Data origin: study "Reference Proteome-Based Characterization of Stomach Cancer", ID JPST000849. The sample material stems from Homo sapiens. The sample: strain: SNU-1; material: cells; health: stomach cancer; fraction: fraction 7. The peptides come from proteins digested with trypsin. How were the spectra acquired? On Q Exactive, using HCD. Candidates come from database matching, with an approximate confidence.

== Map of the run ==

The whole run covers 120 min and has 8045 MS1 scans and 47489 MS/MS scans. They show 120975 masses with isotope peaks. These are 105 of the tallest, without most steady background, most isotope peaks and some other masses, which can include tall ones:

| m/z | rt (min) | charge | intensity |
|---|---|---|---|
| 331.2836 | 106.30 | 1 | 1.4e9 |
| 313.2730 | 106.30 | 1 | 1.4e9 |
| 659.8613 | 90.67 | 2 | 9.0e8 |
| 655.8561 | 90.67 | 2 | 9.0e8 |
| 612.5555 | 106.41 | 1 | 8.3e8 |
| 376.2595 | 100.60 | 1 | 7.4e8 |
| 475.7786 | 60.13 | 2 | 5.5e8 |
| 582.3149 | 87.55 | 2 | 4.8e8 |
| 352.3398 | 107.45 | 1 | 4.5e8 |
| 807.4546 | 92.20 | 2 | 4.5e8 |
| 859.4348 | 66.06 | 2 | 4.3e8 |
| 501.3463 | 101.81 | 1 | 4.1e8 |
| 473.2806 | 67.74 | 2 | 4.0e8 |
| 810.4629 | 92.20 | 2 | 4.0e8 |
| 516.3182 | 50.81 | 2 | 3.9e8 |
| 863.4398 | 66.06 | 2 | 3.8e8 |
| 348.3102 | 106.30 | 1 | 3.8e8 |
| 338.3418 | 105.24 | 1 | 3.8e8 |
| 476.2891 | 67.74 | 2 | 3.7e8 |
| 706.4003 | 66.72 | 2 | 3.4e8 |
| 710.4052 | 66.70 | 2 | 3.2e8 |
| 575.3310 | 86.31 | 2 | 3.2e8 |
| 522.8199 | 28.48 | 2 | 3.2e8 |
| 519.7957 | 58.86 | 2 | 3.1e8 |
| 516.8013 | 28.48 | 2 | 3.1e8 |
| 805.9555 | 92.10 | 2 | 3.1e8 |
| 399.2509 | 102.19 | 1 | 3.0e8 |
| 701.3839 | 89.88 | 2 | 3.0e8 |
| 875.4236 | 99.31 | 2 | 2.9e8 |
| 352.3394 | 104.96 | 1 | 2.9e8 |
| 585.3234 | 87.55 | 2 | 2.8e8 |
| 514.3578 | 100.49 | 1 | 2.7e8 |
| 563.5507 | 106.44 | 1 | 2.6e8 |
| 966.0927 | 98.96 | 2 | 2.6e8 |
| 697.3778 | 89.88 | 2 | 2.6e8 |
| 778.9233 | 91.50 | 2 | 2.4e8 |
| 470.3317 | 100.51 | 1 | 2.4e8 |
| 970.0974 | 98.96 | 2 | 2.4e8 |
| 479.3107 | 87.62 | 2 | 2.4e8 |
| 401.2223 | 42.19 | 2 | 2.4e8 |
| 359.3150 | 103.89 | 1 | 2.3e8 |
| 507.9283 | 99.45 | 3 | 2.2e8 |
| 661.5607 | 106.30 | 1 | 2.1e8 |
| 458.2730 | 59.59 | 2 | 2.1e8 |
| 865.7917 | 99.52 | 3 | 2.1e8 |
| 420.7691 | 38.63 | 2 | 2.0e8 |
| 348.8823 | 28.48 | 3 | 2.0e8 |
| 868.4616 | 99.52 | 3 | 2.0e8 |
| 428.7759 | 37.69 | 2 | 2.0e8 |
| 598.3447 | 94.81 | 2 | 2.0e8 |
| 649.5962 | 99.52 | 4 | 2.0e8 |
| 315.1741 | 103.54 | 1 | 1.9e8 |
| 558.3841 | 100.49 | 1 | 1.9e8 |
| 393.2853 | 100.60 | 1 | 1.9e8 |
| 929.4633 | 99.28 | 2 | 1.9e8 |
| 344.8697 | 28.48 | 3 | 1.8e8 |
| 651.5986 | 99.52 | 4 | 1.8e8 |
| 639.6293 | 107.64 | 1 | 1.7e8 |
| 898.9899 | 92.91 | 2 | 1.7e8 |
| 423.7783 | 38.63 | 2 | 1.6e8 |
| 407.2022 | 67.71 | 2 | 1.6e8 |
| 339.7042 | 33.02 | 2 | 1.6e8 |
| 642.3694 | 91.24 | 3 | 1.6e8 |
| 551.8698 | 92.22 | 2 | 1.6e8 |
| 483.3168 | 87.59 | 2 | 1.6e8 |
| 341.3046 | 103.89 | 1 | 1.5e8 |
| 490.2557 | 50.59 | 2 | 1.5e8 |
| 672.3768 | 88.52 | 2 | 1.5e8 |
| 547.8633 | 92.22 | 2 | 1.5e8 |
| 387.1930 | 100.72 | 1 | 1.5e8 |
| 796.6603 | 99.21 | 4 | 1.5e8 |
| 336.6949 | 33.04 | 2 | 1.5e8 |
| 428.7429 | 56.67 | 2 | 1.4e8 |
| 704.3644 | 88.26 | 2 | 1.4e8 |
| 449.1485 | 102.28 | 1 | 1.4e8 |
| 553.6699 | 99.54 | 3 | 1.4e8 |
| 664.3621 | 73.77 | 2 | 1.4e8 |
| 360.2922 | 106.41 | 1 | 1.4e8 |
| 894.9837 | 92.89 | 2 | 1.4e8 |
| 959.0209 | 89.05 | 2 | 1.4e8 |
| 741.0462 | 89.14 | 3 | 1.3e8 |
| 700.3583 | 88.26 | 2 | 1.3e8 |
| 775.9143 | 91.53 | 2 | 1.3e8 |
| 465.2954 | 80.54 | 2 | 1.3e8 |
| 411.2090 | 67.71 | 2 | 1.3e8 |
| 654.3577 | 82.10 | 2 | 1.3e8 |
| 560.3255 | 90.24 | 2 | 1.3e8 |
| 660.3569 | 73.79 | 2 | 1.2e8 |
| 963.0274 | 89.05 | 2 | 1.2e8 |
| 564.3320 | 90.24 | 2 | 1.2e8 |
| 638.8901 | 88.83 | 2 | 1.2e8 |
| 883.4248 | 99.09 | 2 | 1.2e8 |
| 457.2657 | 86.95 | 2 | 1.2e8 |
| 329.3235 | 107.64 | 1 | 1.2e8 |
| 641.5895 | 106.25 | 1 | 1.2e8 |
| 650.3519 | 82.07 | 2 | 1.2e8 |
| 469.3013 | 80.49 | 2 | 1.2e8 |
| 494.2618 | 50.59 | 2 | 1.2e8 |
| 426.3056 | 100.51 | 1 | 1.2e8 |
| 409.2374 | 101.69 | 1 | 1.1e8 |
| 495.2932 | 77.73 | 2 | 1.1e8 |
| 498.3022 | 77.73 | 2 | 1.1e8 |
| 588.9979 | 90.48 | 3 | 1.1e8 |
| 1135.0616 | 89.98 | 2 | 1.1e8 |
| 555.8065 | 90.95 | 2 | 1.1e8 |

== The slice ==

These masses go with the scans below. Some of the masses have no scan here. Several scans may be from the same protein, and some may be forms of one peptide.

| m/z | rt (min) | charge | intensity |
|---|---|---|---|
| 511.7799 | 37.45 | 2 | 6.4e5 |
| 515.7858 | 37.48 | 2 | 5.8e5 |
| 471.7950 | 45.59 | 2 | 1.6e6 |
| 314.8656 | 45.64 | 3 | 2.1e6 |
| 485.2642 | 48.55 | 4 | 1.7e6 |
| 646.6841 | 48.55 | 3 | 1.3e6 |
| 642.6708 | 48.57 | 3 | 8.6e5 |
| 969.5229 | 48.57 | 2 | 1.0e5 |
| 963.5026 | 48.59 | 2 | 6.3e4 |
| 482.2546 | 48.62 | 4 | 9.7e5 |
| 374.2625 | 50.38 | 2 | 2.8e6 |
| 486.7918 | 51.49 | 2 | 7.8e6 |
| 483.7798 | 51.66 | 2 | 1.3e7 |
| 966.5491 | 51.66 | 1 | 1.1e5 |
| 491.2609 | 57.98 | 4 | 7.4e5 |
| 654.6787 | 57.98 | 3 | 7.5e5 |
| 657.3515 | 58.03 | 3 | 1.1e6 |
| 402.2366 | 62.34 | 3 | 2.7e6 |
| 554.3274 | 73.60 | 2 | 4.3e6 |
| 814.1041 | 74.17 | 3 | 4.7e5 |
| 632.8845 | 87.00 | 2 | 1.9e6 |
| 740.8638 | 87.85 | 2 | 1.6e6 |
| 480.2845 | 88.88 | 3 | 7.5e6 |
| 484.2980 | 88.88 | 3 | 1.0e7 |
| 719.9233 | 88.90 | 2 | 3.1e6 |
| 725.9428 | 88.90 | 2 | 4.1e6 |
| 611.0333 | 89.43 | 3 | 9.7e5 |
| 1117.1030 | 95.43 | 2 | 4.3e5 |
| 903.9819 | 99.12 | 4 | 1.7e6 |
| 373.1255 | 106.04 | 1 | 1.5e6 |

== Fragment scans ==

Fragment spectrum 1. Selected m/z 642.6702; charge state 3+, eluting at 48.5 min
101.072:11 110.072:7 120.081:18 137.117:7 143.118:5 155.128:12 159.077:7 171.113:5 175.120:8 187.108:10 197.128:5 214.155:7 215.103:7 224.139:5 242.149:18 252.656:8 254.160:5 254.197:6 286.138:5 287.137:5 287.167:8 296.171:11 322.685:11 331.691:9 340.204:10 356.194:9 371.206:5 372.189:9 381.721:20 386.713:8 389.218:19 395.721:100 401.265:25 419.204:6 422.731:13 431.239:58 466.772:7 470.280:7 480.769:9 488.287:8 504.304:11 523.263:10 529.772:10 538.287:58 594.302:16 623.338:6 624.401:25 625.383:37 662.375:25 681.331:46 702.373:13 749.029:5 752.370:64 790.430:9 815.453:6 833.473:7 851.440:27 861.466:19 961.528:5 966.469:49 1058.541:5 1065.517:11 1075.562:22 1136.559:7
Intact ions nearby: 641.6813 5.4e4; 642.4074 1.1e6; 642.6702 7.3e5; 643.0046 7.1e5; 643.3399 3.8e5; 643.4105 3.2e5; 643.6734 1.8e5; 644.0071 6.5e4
Labelled peaks: 101.072 = imm(Q); 110.072 = imm(H); 120.081 = imm(F); 143.118 = internal AV-CO; 159.077 = internal SA; 171.113 = internal AV; 175.120 = y1; 187.108 = internal VD-CO; 215.103 = internal VD; 252.656 = b4^2; 254.160 = b2; 286.138 = internal AVD; 287.137 = internal SAQ; 287.167 = b5-H2O^2; 296.171 = b5^2; 322.685 = b6-H2O^2; 331.691 = b6^2; 386.713 = b7-H2O^2; 395.721 = b7^2; 419.204 = y3-NH3; 422.731 = b8-NH3^2; 431.239 = b8^2; 480.769 = b9^2; 504.304 = b4; 523.263 = y4; 529.772 = b10-NH3^2; 538.287 = b10^2; 594.302 = y5; 623.338 = b12^2; 662.375 = b6; 681.331 = y6; 702.373 = b14^2; 752.370 = y7; 790.430 = b7; 833.473 = a8; 851.440 = y8; 861.466 = b8; 966.469 = y9; 1058.541 = b10-NH3; 1065.517 = y10; 1075.562 = b10; 1136.559 = y11
Top candidate: RPLHSAQAVDVASASNFR 99%
Source protein: Aminopeptidase B (RNPEP, Q9H4A4)

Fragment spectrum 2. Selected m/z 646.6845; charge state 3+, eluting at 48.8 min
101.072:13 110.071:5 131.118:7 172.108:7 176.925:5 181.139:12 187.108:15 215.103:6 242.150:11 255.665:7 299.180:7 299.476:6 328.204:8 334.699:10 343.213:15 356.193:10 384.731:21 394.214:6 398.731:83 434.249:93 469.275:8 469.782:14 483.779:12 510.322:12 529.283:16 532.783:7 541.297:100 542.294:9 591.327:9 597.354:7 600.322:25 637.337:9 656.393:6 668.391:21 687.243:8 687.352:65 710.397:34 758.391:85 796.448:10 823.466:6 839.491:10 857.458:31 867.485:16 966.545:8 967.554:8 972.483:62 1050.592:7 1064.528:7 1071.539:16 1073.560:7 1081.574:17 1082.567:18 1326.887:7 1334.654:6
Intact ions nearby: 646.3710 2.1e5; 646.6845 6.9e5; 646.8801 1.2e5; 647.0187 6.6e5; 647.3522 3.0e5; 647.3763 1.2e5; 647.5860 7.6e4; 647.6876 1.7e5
Labelled peaks: 101.072 = imm(Q); 110.071 = imm(H); 181.139 = y1; 187.108 = internal VD-CO; 215.103 = internal VD; 255.665 = b4^2; 299.180 = b5^2; 328.204 = y2; 334.699 = b6^2; 398.731 = b7^2; 434.249 = b8^2; 483.779 = b9^2; 510.322 = b4; 529.283 = y4; 532.783 = b10-NH3^2; 541.297 = b10^2; 597.354 = b5; 600.322 = y5; 668.391 = b6; 687.352 = y6; 758.391 = y7; 796.448 = b7; 839.491 = a8; 857.458 = y8; 867.485 = b8; 966.545 = b9; 967.554 = b9 iso1; 972.483 = y9; 1071.539 = y10; 1081.574 = b10
Top candidate: R(+6.02)PLHSAQAVDVASASNFR(+6.02) 99%
Source protein: Aminopeptidase B (RNPEP, Q9H4A4)

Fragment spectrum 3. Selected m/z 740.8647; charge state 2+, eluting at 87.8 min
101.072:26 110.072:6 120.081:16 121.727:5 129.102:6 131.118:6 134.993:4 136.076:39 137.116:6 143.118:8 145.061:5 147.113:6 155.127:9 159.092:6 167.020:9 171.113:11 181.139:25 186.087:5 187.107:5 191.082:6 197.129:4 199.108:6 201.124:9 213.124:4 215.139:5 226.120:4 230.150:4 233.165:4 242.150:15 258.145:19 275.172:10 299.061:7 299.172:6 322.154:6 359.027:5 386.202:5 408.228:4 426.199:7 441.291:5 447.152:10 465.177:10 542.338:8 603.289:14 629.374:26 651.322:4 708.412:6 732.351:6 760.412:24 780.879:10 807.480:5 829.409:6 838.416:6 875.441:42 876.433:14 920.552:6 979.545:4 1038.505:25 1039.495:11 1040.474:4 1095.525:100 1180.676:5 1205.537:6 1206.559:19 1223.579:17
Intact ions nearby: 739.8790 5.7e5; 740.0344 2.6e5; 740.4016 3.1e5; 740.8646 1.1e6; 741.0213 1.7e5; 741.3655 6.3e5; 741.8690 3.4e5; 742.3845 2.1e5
Labelled peaks: 101.072 = imm(Q); 120.081 = imm(F); 136.076 = imm(Y); 143.118 = internal GL-CO; 145.061 = b2; 171.113 = internal GL; 181.139 = y1; 186.087 = internal QG; 230.150 = a3; 242.150 = internal LQ; 258.145 = b3; 299.172 = internal GLQ; 386.202 = b4; 426.199 = b5-NH3; 441.291 = y3; 542.338 = y4; 603.289 = y10-H2O^2; 629.374 = y5; 732.351 = prec-NH3^2; 760.412 = y6; 875.441 = y7; 1038.505 = y8; 1095.525 = y9; 1206.559 = y10-NH3; 1223.579 = y10
Top candidate: SGLQGYDMSTFIR(+6.02) 99%
Source protein: Phosphatidylinositol-binding clathrin assembly protein (PICALM, Q13492)

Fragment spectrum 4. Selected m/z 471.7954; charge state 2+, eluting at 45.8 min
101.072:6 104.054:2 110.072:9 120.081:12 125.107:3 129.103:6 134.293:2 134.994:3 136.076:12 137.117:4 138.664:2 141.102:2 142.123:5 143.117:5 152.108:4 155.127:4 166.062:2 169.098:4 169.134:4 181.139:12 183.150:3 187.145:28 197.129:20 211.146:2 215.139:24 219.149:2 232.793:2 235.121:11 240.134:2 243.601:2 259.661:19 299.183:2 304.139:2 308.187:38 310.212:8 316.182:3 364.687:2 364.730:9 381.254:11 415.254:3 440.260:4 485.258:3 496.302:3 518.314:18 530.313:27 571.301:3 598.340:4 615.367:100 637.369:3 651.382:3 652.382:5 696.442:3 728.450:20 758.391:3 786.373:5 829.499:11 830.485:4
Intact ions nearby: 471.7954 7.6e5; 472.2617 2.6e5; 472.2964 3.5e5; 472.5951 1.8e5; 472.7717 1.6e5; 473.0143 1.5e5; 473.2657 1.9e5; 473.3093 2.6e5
Labelled peaks: 110.072 = imm(H); 181.139 = y1; 183.150 = internal LP-CO; 187.145 = a2; 197.129 = b2-H2O; 211.146 = internal LP; 215.139 = b2; 235.121 = internal PH; 259.661 = y4^2; 299.183 = y5-H2O^2; 308.187 = y5^2; 310.212 = b3-H2O; 316.182 = b6-H2O^2; 364.730 = y6^2; 381.254 = y3; 415.254 = y7^2; 518.314 = y4; 598.340 = y5-NH3; 615.367 = y5; 728.450 = y6; 829.499 = y7
Top candidate: LTLPHSIR(+6.02) 99%
Source protein: Ribosomal L1 domain-containing protein 1 (RSL1D1, O76021)

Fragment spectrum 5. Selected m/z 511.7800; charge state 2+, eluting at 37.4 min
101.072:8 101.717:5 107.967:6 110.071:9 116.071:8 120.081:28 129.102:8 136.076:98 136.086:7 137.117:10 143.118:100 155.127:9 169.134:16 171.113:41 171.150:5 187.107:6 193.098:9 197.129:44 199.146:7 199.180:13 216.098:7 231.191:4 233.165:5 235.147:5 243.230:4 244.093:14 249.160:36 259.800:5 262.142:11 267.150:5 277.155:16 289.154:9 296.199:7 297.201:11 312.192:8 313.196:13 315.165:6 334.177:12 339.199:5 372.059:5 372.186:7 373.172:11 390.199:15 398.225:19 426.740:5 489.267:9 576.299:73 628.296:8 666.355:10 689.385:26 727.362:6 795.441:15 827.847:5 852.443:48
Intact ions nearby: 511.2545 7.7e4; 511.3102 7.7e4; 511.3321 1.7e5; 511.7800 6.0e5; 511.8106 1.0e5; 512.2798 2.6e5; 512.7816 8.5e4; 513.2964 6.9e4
Labelled peaks: 101.072 = imm(Q); 129.102 = y1-H2O; 136.076 = imm(Y); 143.118 = a2; 171.113 = b2; 187.107 = internal SV; 216.098 = internal QD-CO; 244.093 = internal QD; 249.160 = internal YI-CO; 262.142 = y2; 277.155 = internal YI; 315.165 = internal SVQ; 334.177 = b3; 372.186 = y3-H2O; 373.172 = y3-NH3; 390.199 = y3; 489.267 = y4; 576.299 = y5; 689.385 = y6; 852.443 = y7
Top candidate: AVYISVQDK 99%
Source protein: Protein PBDC1 (PBDC1, Q9BVG4)

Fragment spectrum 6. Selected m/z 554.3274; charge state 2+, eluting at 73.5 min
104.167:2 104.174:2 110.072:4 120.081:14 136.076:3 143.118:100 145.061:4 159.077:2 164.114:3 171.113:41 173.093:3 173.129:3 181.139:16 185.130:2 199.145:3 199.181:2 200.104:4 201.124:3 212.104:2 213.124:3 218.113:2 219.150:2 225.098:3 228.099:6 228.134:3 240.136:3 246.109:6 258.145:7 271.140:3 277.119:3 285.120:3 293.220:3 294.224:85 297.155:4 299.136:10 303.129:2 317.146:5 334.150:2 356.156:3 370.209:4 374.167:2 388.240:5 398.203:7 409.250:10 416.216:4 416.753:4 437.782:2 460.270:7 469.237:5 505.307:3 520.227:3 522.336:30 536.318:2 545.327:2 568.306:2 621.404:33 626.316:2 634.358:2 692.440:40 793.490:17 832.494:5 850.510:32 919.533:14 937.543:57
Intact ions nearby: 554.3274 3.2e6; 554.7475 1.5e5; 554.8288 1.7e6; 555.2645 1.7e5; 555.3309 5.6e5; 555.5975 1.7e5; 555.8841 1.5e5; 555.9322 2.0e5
Labelled peaks: 143.118 = a2; 145.061 = internal SG; 159.077 = internal GT; 164.114 = y1-NH3; 171.113 = b2; 173.093 = internal TA; 173.129 = internal LS-CO; 181.139 = y1; 201.124 = internal LS; 228.099 = internal SGT-H2O; 240.136 = b3-H2O; 246.109 = internal SGT; 258.145 = b3; 294.224 = y2; 297.155 = b4-H2O; 317.146 = internal SGTA; 388.240 = y7-H2O^2; 398.203 = b5-H2O; 409.250 = y3; 416.216 = b5; 416.753 = y8-H2O^2; 460.270 = y9-H2O^2; 469.237 = b6-H2O; 505.307 = y4-NH3; 522.336 = y4; 545.327 = prec-H2O^2; 568.306 = b7-H2O; 621.404 = y5; 692.440 = y6; 793.490 = y7; 832.494 = y8-H2O; 850.510 = y8; 919.533 = y9-H2O; 937.543 = y9
Top candidate: GLSGTAVLDLR(+6.02) 99%
Source protein: Aminopeptidase B (RNPEP, Q9H4A4)

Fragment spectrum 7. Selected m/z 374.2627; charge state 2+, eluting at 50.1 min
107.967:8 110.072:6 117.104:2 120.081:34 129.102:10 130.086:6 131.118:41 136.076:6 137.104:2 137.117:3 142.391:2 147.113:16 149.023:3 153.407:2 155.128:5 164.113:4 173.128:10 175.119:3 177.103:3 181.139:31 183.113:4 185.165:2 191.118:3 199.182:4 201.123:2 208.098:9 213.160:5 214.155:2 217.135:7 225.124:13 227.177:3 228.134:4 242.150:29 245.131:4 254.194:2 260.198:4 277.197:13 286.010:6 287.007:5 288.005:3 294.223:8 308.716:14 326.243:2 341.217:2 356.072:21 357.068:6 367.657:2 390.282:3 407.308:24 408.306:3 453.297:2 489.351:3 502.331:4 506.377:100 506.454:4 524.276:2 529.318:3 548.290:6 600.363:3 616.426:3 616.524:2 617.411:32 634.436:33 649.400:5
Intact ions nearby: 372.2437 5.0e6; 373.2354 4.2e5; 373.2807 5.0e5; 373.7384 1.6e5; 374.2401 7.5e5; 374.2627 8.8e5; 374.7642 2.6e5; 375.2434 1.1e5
Labelled peaks: 164.113 = y1-NH3; 181.139 = y1; 185.165 = internal VI-CO; 199.182 = internal IL-CO; 213.160 = internal VI; 214.155 = a3; 227.177 = internal IL; 228.134 = internal GAV; 242.150 = b3; 277.197 = y2-NH3; 294.223 = y2; 326.243 = internal VIL; 341.217 = b4; 390.282 = y3-NH3; 407.308 = y3; 489.351 = y4-NH3; 506.377 = y4; 617.411 = y6-NH3; 634.436 = y6
Top candidate: LGAVILR(+6.02) 99%
Source protein: Polycystin-1 (PKD1, P98161)

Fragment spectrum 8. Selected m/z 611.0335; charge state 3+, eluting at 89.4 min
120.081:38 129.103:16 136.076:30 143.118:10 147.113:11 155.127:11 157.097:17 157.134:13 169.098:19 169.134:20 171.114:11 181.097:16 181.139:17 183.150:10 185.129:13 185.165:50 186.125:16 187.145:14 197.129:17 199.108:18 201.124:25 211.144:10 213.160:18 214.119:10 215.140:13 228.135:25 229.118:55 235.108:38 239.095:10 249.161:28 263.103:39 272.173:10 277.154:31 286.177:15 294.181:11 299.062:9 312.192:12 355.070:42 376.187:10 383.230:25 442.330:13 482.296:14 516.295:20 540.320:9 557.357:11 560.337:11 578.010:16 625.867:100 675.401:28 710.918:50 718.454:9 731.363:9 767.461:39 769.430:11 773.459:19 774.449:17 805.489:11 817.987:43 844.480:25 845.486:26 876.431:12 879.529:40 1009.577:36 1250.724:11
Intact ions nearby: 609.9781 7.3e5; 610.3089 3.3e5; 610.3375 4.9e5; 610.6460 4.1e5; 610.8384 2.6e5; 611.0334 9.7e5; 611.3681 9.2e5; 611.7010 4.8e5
Labelled peaks: 169.134 = a2; 181.139 = y1; 197.129 = b2; 286.177 = internal TLA; 294.181 = internal PTL-H2O; 312.192 = internal PTL; 383.230 = internal PTLA; 442.330 = y3; 482.296 = b5; 557.357 = y4; 578.010 = y16^3; 625.867 = y11^2; 675.401 = y12^2; 710.918 = y13^2; 767.461 = y14^2; 769.430 = y6; 817.987 = y15^2; 1250.724 = y11
Top candidate: VPTLAVPAISLPDDVR(+6.02)R(+6.02) 99%
Source protein: DNA (cytosine-5)-methyltransferase 1 (DNMT1, P26358)

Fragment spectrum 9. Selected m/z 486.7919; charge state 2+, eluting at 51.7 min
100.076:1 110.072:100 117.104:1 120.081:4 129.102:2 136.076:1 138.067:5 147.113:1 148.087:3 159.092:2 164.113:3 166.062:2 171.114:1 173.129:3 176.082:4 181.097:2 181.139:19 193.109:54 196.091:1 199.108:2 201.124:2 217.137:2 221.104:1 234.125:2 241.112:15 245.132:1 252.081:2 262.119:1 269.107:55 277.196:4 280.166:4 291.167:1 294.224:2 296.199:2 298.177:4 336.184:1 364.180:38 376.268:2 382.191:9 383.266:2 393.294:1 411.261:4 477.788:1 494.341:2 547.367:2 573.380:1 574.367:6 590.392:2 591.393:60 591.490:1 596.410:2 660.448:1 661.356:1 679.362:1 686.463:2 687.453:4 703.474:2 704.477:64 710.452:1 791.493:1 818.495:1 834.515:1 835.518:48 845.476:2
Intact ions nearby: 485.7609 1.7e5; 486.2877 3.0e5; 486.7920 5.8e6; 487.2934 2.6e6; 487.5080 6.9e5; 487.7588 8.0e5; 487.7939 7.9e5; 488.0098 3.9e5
Labelled peaks: 110.072 = imm(H); 164.113 = y1-NH3; 171.114 = internal PT-CO; 173.129 = internal TV-CO; 181.097 = internal PT-H2O; 181.139 = y1; 199.108 = internal PT; 201.124 = internal TV; 217.137 = internal ML-CO; 241.112 = a2; 245.132 = internal ML; 269.107 = b2; 277.196 = y2-NH3; 280.166 = internal PTV-H2O; 294.224 = y2; 296.199 = y5^2; 298.177 = internal PTV; 364.180 = b3-H2O; 376.268 = y3-NH3; 382.191 = b3; 393.294 = y3; 411.261 = internal LPTV; 477.788 = prec-H2O^2; 494.341 = y4; 573.380 = y5-H2O; 574.367 = y5-NH3; 591.393 = y5; 661.356 = b6-H2O; 679.362 = b6; 686.463 = y6-H2O; 687.453 = y6-NH3; 704.477 = y6; 818.495 = y7-NH3; 835.518 = y7
Top candidate: HMLPTVLR(+6.02) 99%
Source protein: Serine/threonine-protein phosphatase 2A 65 kDa regulatory subunit A alpha isoform (PPP2R1A, P30153)

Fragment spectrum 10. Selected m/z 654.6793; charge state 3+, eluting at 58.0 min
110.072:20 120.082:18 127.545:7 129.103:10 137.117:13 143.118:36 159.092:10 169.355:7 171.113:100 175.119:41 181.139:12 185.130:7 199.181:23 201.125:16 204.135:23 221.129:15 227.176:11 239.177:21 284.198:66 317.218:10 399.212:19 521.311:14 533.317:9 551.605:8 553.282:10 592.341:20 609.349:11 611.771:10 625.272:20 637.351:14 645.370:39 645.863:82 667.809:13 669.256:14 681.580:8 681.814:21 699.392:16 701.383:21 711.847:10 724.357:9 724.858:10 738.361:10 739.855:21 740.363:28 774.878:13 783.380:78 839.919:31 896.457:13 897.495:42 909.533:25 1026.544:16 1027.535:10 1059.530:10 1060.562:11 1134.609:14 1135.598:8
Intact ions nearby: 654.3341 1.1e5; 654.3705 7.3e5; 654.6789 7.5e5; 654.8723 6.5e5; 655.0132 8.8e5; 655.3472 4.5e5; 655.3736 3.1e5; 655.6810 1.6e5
Labelled peaks: 110.072 = imm(H); 120.082 = imm(F); 129.103 = y1-H2O; 143.118 = a2; 171.113 = b2; 185.130 = internal AL; 199.181 = internal LL-CO; 201.125 = internal LS; 204.135 = y2; 227.176 = internal LL; 284.198 = b3; 317.218 = y3; 521.311 = y5; 592.341 = y6; 739.855 = y16^2; 740.363 = y16^2 iso1; 774.878 = y17-NH3^2; 783.380 = y17^2; 839.919 = y18^2; 896.457 = y19^2; 897.495 = y9; 1026.544 = y10
Top candidate: VALLSGGGSGHEPAHAGFIGK 99%
Source protein: Triokinase/FMN cyclase (TKFC, Q3LXA3)

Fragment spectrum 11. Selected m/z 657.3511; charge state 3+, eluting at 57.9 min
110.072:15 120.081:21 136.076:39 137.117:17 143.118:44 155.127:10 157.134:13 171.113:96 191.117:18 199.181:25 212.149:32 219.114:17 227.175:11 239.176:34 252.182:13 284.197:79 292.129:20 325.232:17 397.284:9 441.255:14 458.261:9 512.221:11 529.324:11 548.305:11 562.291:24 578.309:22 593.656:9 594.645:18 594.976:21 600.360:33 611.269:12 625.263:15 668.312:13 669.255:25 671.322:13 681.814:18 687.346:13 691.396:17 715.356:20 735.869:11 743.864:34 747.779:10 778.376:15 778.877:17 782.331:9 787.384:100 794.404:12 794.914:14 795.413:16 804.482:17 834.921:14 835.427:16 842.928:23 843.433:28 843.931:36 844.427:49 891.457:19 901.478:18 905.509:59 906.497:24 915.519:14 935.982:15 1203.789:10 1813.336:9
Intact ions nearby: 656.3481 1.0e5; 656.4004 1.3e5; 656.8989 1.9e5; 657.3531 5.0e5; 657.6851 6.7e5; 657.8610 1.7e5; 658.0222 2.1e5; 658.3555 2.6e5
Against scan 10, the neutral mass is about 8.02 Da heavier. The peaks in common include scan 10's b2 and b3. Shifted by that mass: scan 10's y2 to 212.149, y3 to 325.232, y5 to 529.324, y6 to 600.360, y9 to 905.509.
Labelled peaks: 110.072 = imm(H); 120.081 = imm(F); 137.117 = y1-H2O; 143.118 = a2; 155.127 = y1; 171.113 = b2; 199.181 = internal LL-CO; 212.149 = y2; 227.175 = internal LL; 284.197 = b3; 325.232 = y3; 397.284 = b4; 529.324 = y5; 600.360 = y6; 715.356 = y15^2; 743.864 = y16^2; 778.376 = y17-H2O^2; 778.877 = y17-NH3^2; 787.384 = y17^2; 834.921 = y18-H2O^2; 835.427 = y18-H2O^2 iso1; 843.931 = y18^2; 844.427 = y18^2 iso1; 891.457 = y19-H2O^2; 905.509 = y9; 935.982 = y20^2
Top candidate: VALLSGGGSGHEPAHAGFIGK(+8.01) 99%
Source protein: Triokinase/FMN cyclase (TKFC, Q3LXA3)

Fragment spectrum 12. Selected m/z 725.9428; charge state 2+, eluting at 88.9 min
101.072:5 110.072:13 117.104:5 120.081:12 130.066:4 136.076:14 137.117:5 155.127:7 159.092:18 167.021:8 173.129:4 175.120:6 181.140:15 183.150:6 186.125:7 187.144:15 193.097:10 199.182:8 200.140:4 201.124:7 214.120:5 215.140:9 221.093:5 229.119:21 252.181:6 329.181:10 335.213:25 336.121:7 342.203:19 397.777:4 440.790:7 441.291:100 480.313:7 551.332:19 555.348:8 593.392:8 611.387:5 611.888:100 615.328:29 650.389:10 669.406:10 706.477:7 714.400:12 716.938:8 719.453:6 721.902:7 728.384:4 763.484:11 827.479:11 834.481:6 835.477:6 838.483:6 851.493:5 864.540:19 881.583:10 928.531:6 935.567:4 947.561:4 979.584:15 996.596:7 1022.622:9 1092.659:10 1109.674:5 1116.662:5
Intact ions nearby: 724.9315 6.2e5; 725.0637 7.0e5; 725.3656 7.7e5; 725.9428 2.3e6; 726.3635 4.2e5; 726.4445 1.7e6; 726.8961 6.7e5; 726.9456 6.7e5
Labelled peaks: 181.140 = y1; 201.124 = a2; 229.119 = b2; 335.213 = y3; 342.203 = b3; 397.777 = y7^2; 441.291 = y8^2; 480.313 = y4-NH3; 555.348 = y10^2; 593.392 = y5-NH3; 611.888 = y11^2; 669.406 = y12^2; 706.477 = y6-NH3; 716.938 = prec-H2O^2; 728.384 = b7; 864.540 = y8-NH3; 881.583 = y8; 979.584 = y9-NH3; 996.596 = y9; 1092.659 = y10-NH3; 1109.674 = y10; 1116.662 = b10
Top candidate: IDILDSALLR(+6.02)PGR(+6.02) 99%
Source protein: 26S proteasome regulatory subunit 8 (PSMC5, P62195)

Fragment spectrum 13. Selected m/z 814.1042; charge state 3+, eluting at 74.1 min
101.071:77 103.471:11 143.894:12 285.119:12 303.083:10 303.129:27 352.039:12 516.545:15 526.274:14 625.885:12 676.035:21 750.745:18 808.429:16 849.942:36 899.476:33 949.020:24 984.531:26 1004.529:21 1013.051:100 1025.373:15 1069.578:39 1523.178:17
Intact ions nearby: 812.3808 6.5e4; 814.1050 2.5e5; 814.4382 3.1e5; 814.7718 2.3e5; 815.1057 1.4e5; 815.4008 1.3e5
Labelled peaks: 101.071 = imm(Q); 285.119 = b3-H2O; 303.129 = b3; 808.429 = prec-NH3^3; 849.942 = y14^2; 899.476 = y15^2; 949.020 = y16^2; 984.531 = y17^2; 1004.529 = y18-NH3^2; 1013.051 = y18^2; 1069.578 = y19^2
Top candidate: SSQIGAVVSHQSSVIPDR(+6.02)EYLR(+6.02) 90%
Source protein: Pyridoxine-5'-phosphate oxidase (PNPO, Q9NVS9)

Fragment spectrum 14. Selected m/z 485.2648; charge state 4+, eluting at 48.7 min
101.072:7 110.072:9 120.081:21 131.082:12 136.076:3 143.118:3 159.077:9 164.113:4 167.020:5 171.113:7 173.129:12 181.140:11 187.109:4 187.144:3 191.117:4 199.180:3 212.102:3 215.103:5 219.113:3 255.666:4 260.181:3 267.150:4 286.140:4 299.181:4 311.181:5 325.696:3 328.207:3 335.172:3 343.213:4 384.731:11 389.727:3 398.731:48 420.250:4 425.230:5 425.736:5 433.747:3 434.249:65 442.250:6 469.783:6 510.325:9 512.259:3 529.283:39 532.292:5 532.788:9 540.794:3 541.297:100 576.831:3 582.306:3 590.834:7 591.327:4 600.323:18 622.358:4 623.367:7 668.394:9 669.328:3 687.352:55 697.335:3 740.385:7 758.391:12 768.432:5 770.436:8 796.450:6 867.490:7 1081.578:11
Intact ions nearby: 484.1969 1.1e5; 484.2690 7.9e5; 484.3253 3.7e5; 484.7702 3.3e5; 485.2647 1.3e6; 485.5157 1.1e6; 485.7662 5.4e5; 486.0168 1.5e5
The same neutral mass as scan 2, at another charge and at about the same time. Recurring here: that scan's b10, b10^2, y1, y2, y4, y5, y6 and y7.
Labelled peaks: 101.072 = imm(Q); 110.072 = imm(H); 120.081 = imm(F); 131.082 = internal SA-CO; 143.118 = internal AV-CO; 159.077 = internal SA; 164.113 = y1-NH3; 171.113 = internal AV; 181.140 = y1; 187.109 = internal VD-CO; 215.103 = internal VD; 255.666 = b4^2; 260.181 = b2; 286.140 = internal AVD; 299.181 = b5^2; 311.181 = y2-NH3; 325.696 = b6-H2O^2; 328.207 = y2; 335.172 = y6-H2O^2; 389.727 = b7-H2O^2; 398.731 = b7^2; 425.230 = y3-NH3; 425.736 = b8-NH3^2; 434.249 = b8^2; 442.250 = y3; 510.325 = b4; 512.259 = y4-NH3; 529.283 = y4; 532.292 = b10-H2O^2; 532.788 = b10-NH3^2; 541.297 = b10^2; 582.306 = y5-H2O; 590.834 = b11^2; 600.323 = y5; 668.394 = b6; 687.352 = y6; 740.385 = y7-H2O; 758.391 = y7; 796.450 = b7; 867.490 = b8; 1081.578 = b10
Top candidate: R(+6.02)PLHSAQAVDVASASNFR(+6.02) 99%
Source protein: Aminopeptidase B (RNPEP, Q9H4A4)

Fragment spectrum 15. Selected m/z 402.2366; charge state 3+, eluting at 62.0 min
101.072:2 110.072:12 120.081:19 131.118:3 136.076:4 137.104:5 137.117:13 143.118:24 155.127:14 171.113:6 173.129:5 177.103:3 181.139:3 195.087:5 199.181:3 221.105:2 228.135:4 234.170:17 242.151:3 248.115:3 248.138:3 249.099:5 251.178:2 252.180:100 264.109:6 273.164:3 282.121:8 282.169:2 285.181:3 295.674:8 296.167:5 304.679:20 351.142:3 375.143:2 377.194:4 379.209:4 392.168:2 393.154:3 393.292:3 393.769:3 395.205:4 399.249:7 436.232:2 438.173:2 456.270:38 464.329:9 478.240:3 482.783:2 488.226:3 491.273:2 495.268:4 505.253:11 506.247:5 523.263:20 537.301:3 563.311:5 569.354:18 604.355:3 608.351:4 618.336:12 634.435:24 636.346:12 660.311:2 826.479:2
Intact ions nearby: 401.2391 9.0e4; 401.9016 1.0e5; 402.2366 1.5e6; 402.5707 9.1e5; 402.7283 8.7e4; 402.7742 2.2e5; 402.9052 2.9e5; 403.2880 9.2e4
Labelled peaks: 101.072 = imm(Q); 110.072 = imm(H); 120.081 = imm(F); 137.117 = y1-H2O; 143.118 = internal LG-CO; 155.127 = y1; 171.113 = internal LG; 195.087 = internal HG; 234.170 = y2-H2O; 242.151 = b2; 252.180 = y2; 264.109 = internal HGS-H2O; 282.121 = internal HGS; 285.181 = y5^2; 379.209 = b3; 395.205 = internal HGSI; 399.249 = y3; 436.232 = b4; 456.270 = y4; 495.268 = a5; 505.253 = b5-H2O; 523.263 = b5; 537.301 = y10-H2O^2; 569.354 = y5; 608.351 = a6; 618.336 = b6-H2O; 636.346 = b6
Top candidate: LQHGSILGFPK(+8.01) 99%
Source protein: Glutamate dehydrogenase 2, mitochondrial (GLUD2, P49448) (or a close relative)

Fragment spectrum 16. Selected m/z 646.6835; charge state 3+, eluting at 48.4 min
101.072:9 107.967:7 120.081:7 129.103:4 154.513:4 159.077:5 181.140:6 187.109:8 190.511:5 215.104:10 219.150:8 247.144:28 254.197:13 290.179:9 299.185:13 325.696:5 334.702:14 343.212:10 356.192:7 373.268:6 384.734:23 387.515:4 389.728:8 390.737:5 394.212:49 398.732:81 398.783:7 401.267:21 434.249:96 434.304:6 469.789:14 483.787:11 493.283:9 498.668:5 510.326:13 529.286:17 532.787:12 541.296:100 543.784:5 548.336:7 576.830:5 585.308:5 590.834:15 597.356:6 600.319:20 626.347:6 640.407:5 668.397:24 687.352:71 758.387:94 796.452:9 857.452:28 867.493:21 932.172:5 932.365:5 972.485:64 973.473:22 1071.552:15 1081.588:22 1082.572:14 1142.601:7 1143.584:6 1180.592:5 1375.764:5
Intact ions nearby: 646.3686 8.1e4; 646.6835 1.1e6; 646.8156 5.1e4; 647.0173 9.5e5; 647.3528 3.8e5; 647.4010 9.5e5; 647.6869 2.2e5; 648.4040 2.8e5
The same neutral mass as scan 14, at another charge and at about the same time. Recurring here: scan 14's b10, b10^2, b11^2, y1, y4, y5, y6 and y7.
Labelled peaks: 101.072 = imm(Q); 120.081 = imm(F); 159.077 = internal SA; 181.140 = y1; 187.109 = internal VD-CO; 215.104 = internal VD; 290.179 = b5-H2O^2; 299.185 = b5^2; 325.696 = b6-H2O^2; 334.702 = b6^2; 373.268 = b3; 389.728 = b7-H2O^2; 398.732 = b7^2; 434.249 = b8^2; 483.787 = b9^2; 510.326 = b4; 529.286 = y4; 532.787 = b10-NH3^2; 541.296 = b10^2; 590.834 = b11^2; 597.356 = b5; 600.319 = y5; 626.347 = b12^2; 668.397 = b6; 687.352 = y6; 758.387 = y7; 796.452 = b7; 857.452 = y8; 867.493 = b8; 972.485 = y9; 1071.552 = y10; 1081.588 = b10; 1142.601 = y11
Top candidate: R(+6.02)PLHSAQAVDVASASNFR(+6.02) 99%
Source protein: Aminopeptidase B (RNPEP, Q9H4A4)

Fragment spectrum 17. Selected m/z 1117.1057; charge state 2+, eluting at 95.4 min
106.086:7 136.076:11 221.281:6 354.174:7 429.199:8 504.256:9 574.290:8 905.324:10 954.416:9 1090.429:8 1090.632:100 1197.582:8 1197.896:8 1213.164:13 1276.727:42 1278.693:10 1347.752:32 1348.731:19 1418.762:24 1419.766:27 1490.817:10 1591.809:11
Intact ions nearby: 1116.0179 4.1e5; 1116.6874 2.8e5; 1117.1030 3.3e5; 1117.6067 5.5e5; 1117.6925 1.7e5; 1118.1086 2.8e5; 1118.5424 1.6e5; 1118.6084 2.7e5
Labelled peaks: 429.199 = internal IDAE; 1090.632 = y11; 1276.727 = y12; 1347.752 = y13; 1418.762 = y14; 1419.766 = y14 iso1
Top candidate: LIDAETTAAAWPNVAAVSITGR(+6.02) 60%
Source protein: Triokinase/FMN cyclase (TKFC, Q3LXA3), if the peptide is right

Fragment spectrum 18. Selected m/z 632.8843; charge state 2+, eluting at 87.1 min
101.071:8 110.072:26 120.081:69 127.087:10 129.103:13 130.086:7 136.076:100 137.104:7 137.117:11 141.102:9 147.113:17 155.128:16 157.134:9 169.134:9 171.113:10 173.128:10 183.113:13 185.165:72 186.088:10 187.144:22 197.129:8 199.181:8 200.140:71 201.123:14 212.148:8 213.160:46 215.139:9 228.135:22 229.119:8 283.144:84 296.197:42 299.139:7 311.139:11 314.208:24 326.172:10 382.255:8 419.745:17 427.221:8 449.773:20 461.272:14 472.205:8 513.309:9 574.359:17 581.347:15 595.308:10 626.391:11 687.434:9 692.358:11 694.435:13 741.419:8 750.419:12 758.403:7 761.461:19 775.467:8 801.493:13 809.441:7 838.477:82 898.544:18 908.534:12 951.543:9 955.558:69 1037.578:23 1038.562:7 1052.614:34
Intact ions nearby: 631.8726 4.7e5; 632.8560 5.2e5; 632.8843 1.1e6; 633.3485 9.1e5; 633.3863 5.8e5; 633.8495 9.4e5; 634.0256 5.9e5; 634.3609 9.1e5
Labelled peaks: 137.117 = y1-H2O; 155.128 = y1; 185.165 = a2; 213.160 = b2; 296.197 = b3-H2O; 314.208 = b3; 326.172 = internal LPD; 419.745 = y8^2; 427.221 = internal TLPD; 513.309 = y5; 626.391 = y6; 741.419 = y7; 838.477 = y8; 951.543 = y9; 1052.614 = y10
Top candidate: LVTLPDITSVAK(+8.01) 99%
Source protein: Serine dehydratase-like (SDSL, Q96GA7)

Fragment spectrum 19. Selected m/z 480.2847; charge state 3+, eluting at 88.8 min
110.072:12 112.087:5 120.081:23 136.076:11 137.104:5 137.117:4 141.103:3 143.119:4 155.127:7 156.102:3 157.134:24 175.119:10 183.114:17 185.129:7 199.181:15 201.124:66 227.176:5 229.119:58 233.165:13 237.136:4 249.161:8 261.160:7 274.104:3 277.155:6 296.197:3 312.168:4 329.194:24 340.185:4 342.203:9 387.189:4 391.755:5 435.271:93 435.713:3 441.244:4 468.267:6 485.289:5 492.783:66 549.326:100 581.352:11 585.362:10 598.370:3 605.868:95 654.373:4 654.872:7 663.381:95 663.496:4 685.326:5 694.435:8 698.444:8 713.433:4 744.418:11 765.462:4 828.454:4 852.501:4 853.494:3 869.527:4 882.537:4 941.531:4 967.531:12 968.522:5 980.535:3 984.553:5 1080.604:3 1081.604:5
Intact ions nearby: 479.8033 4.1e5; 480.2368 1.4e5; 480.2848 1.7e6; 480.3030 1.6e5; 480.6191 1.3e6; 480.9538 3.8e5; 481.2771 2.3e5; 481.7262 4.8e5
Relative to scan 12, this peptide measures about 12.04 Da lighter. Recurring here: scan 12's b2 and b3. Shifted by that mass, divided by the ion's charge: that scan's y7^2 to 391.755, y8 to 869.527, y8^2 to 435.271, y9 to 984.553, y10^2 to 549.326.
Labelled peaks: 112.087 = imm(R-NH3); 157.134 = internal AL-CO; 175.119 = y1; 185.129 = internal AL; 199.181 = internal IL-CO; 201.124 = a2; 227.176 = internal IL; 229.119 = b2; 274.104 = internal DSA; 312.168 = y3-NH3; 329.194 = y3; 342.203 = b3; 387.189 = internal LDSA; 391.755 = y7^2; 435.271 = y8^2; 468.267 = y4-NH3; 492.783 = y9^2; 549.326 = y10^2; 581.352 = y5-NH3; 605.868 = y11^2; 654.373 = y12-H2O^2; 654.872 = y12-NH3^2; 663.381 = y12^2; 694.435 = y6-NH3; 852.501 = y8-NH3; 869.527 = y8; 967.531 = y9-NH3; 984.553 = y9
Top candidate: IDILDSALLRPGR 99%
Source protein: 26S proteasome regulatory subunit 8 (PSMC5, P62195)

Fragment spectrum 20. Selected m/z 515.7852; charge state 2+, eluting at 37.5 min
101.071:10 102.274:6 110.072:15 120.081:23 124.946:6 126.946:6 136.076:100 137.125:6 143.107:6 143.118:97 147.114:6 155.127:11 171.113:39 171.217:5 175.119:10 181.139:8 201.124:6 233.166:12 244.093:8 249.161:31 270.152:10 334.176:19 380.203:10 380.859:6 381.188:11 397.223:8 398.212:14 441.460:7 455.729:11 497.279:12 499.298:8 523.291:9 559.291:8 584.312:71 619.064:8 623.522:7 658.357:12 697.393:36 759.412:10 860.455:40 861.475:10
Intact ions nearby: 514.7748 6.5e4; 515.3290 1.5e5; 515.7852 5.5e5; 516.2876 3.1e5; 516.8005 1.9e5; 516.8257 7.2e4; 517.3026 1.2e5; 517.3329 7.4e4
Relative to scan 5, the neutral mass is about 8.01 Da heavier. The peaks in common include that scan's b2 and b3. Moved by the same mass: scan 5's y2 to 270.152, y3 to 398.212, y4 to 497.279, y5 to 584.312, y6 to 697.393.
Labelled peaks: 101.071 = imm(Q); 136.076 = imm(Y); 143.118 = a2; 155.127 = y1; 171.113 = b2; 201.124 = internal IS; 244.093 = internal QD; 270.152 = y2; 334.176 = b3; 380.203 = y3-H2O; 381.188 = y3-NH3; 398.212 = y3; 497.279 = y4; 584.312 = y5; 697.393 = y6; 860.455 = y7
Top candidate: AVYISVQDK(+8.01) 99%
Source protein: Protein PBDC1 (PBDC1, Q9BVG4)

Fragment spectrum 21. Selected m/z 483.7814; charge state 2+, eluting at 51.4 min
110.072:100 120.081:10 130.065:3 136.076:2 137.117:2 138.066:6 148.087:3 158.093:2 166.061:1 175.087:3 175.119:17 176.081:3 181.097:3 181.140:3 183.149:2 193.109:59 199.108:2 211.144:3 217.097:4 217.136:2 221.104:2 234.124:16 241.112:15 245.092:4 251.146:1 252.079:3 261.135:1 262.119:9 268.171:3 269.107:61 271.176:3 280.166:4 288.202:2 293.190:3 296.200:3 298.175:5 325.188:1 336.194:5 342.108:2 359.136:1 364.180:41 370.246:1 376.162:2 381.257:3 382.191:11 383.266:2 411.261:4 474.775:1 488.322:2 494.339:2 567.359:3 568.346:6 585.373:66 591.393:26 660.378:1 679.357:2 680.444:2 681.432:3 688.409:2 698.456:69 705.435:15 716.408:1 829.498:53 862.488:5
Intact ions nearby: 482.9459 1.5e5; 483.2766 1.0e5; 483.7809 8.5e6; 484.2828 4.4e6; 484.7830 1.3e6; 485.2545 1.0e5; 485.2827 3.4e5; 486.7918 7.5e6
Relative to scan 9, the neutral mass is about 6.02 Da lighter. Recurring here: scan 9's b2, b3 and b6. Moved by the same mass, divided by the ion's charge: that scan's y1 to 175.119, y2 to 288.202, y4 to 488.322, y5 to 585.373, y5^2 to 293.190.
Labelled peaks: 110.072 = imm(H); 158.093 = y1-NH3; 175.119 = y1; 181.097 = internal PT-H2O; 183.149 = internal LP-CO; 199.108 = internal PT; 211.144 = internal LP; 241.112 = a2; 269.107 = b2; 271.176 = y2-NH3; 280.166 = internal PTV-H2O; 288.202 = y2; 293.190 = y5^2; 298.175 = internal PTV; 364.180 = b3-H2O; 370.246 = y3-NH3; 382.191 = b3; 411.261 = internal LPTV; 474.775 = prec-H2O^2; 488.322 = y4; 567.359 = y5-H2O; 568.346 = y5-NH3; 585.373 = y5; 679.357 = b6; 680.444 = y6-H2O; 681.432 = y6-NH3; 698.456 = y6; 829.498 = y7
Top candidate: HMLPTVLR 99%
Source protein: Serine/threonine-protein phosphatase 2A 65 kDa regulatory subunit A alpha isoform (PPP2R1A, P30153)

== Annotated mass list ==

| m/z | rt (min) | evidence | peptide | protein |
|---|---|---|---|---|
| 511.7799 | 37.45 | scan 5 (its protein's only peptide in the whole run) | AVYISVQDK | PBDC1 (rests on one peptide) |
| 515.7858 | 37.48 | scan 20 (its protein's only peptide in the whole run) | AVYISVQDK(+8.01) | PBDC1 (rests on one peptide) |
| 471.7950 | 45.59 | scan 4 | LTLPHSIR(+6.02) | RSL1D1 |
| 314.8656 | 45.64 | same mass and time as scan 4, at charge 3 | LTLPHSIR(+6.02) | RSL1D1 |
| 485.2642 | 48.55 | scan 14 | R(+6.02)PLHSAQAVDVASASNFR(+6.02) | RNPEP |
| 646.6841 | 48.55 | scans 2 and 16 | R(+6.02)PLHSAQAVDVASASNFR(+6.02) | RNPEP |
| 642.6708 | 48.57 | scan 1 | RPLHSAQAVDVASASNFR | RNPEP |
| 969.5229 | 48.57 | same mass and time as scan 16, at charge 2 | R(+6.02)PLHSAQAVDVASASNFR(+6.02) | RNPEP |
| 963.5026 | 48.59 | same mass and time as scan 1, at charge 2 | RPLHSAQAVDVASASNFR | RNPEP |
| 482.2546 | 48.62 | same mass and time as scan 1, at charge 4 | RPLHSAQAVDVASASNFR | RNPEP |
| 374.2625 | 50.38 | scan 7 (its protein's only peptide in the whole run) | LGAVILR(+6.02) | PKD1 (rests on one peptide) |
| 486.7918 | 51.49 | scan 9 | HMLPTVLR(+6.02) | PPP2R1A |
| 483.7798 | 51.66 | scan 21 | HMLPTVLR | PPP2R1A |
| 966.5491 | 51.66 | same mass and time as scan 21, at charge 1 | HMLPTVLR | PPP2R1A |
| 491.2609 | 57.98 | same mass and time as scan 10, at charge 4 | VALLSGGGSGHEPAHAGFIGK | TKFC |
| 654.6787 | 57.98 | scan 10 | VALLSGGGSGHEPAHAGFIGK | TKFC |
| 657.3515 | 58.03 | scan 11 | VALLSGGGSGHEPAHAGFIGK(+8.01) | TKFC |
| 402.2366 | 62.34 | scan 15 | LQHGSILGFPK(+8.01) | GLUD2 (or a close relative) |
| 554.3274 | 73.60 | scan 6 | GLSGTAVLDLR(+6.02) | RNPEP |
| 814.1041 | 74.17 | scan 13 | SSQIGAVVSHQSSVIPDR(+6.02)EYLR(+6.02) | PNPO |
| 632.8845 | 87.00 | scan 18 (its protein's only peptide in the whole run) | LVTLPDITSVAK(+8.01) | SDSL (rests on one peptide) |
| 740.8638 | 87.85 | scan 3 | SGLQGYDMSTFIR(+6.02) | PICALM |
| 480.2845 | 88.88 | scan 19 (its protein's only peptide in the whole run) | IDILDSALLRPGR | PSMC5 (rests on one peptide) |
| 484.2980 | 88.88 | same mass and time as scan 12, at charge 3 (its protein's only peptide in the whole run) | IDILDSALLR(+6.02)PGR(+6.02) | PSMC5 (rests on one peptide) |
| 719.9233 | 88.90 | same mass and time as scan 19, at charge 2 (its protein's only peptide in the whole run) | IDILDSALLRPGR | PSMC5 (rests on one peptide) |
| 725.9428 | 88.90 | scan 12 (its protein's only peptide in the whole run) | IDILDSALLR(+6.02)PGR(+6.02) | PSMC5 (rests on one peptide) |
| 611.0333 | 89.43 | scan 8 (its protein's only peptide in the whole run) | VPTLAVPAISLPDDVR(+6.02)R(+6.02) | DNMT1 (rests on one peptide) |
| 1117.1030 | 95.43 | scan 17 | LIDAETTAAAWPNVAAVSITGR(+6.02) (uncertain) | TKFC, if the peptide is right |
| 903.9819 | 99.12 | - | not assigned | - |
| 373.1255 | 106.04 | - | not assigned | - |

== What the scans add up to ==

- Scans 1, 2, 6, 14 and 16: 2 peptides of Aminopeptidase B (RNPEP, Q9H4A4). These scans cover residues 15-32 and 58-68 of its 650 residues.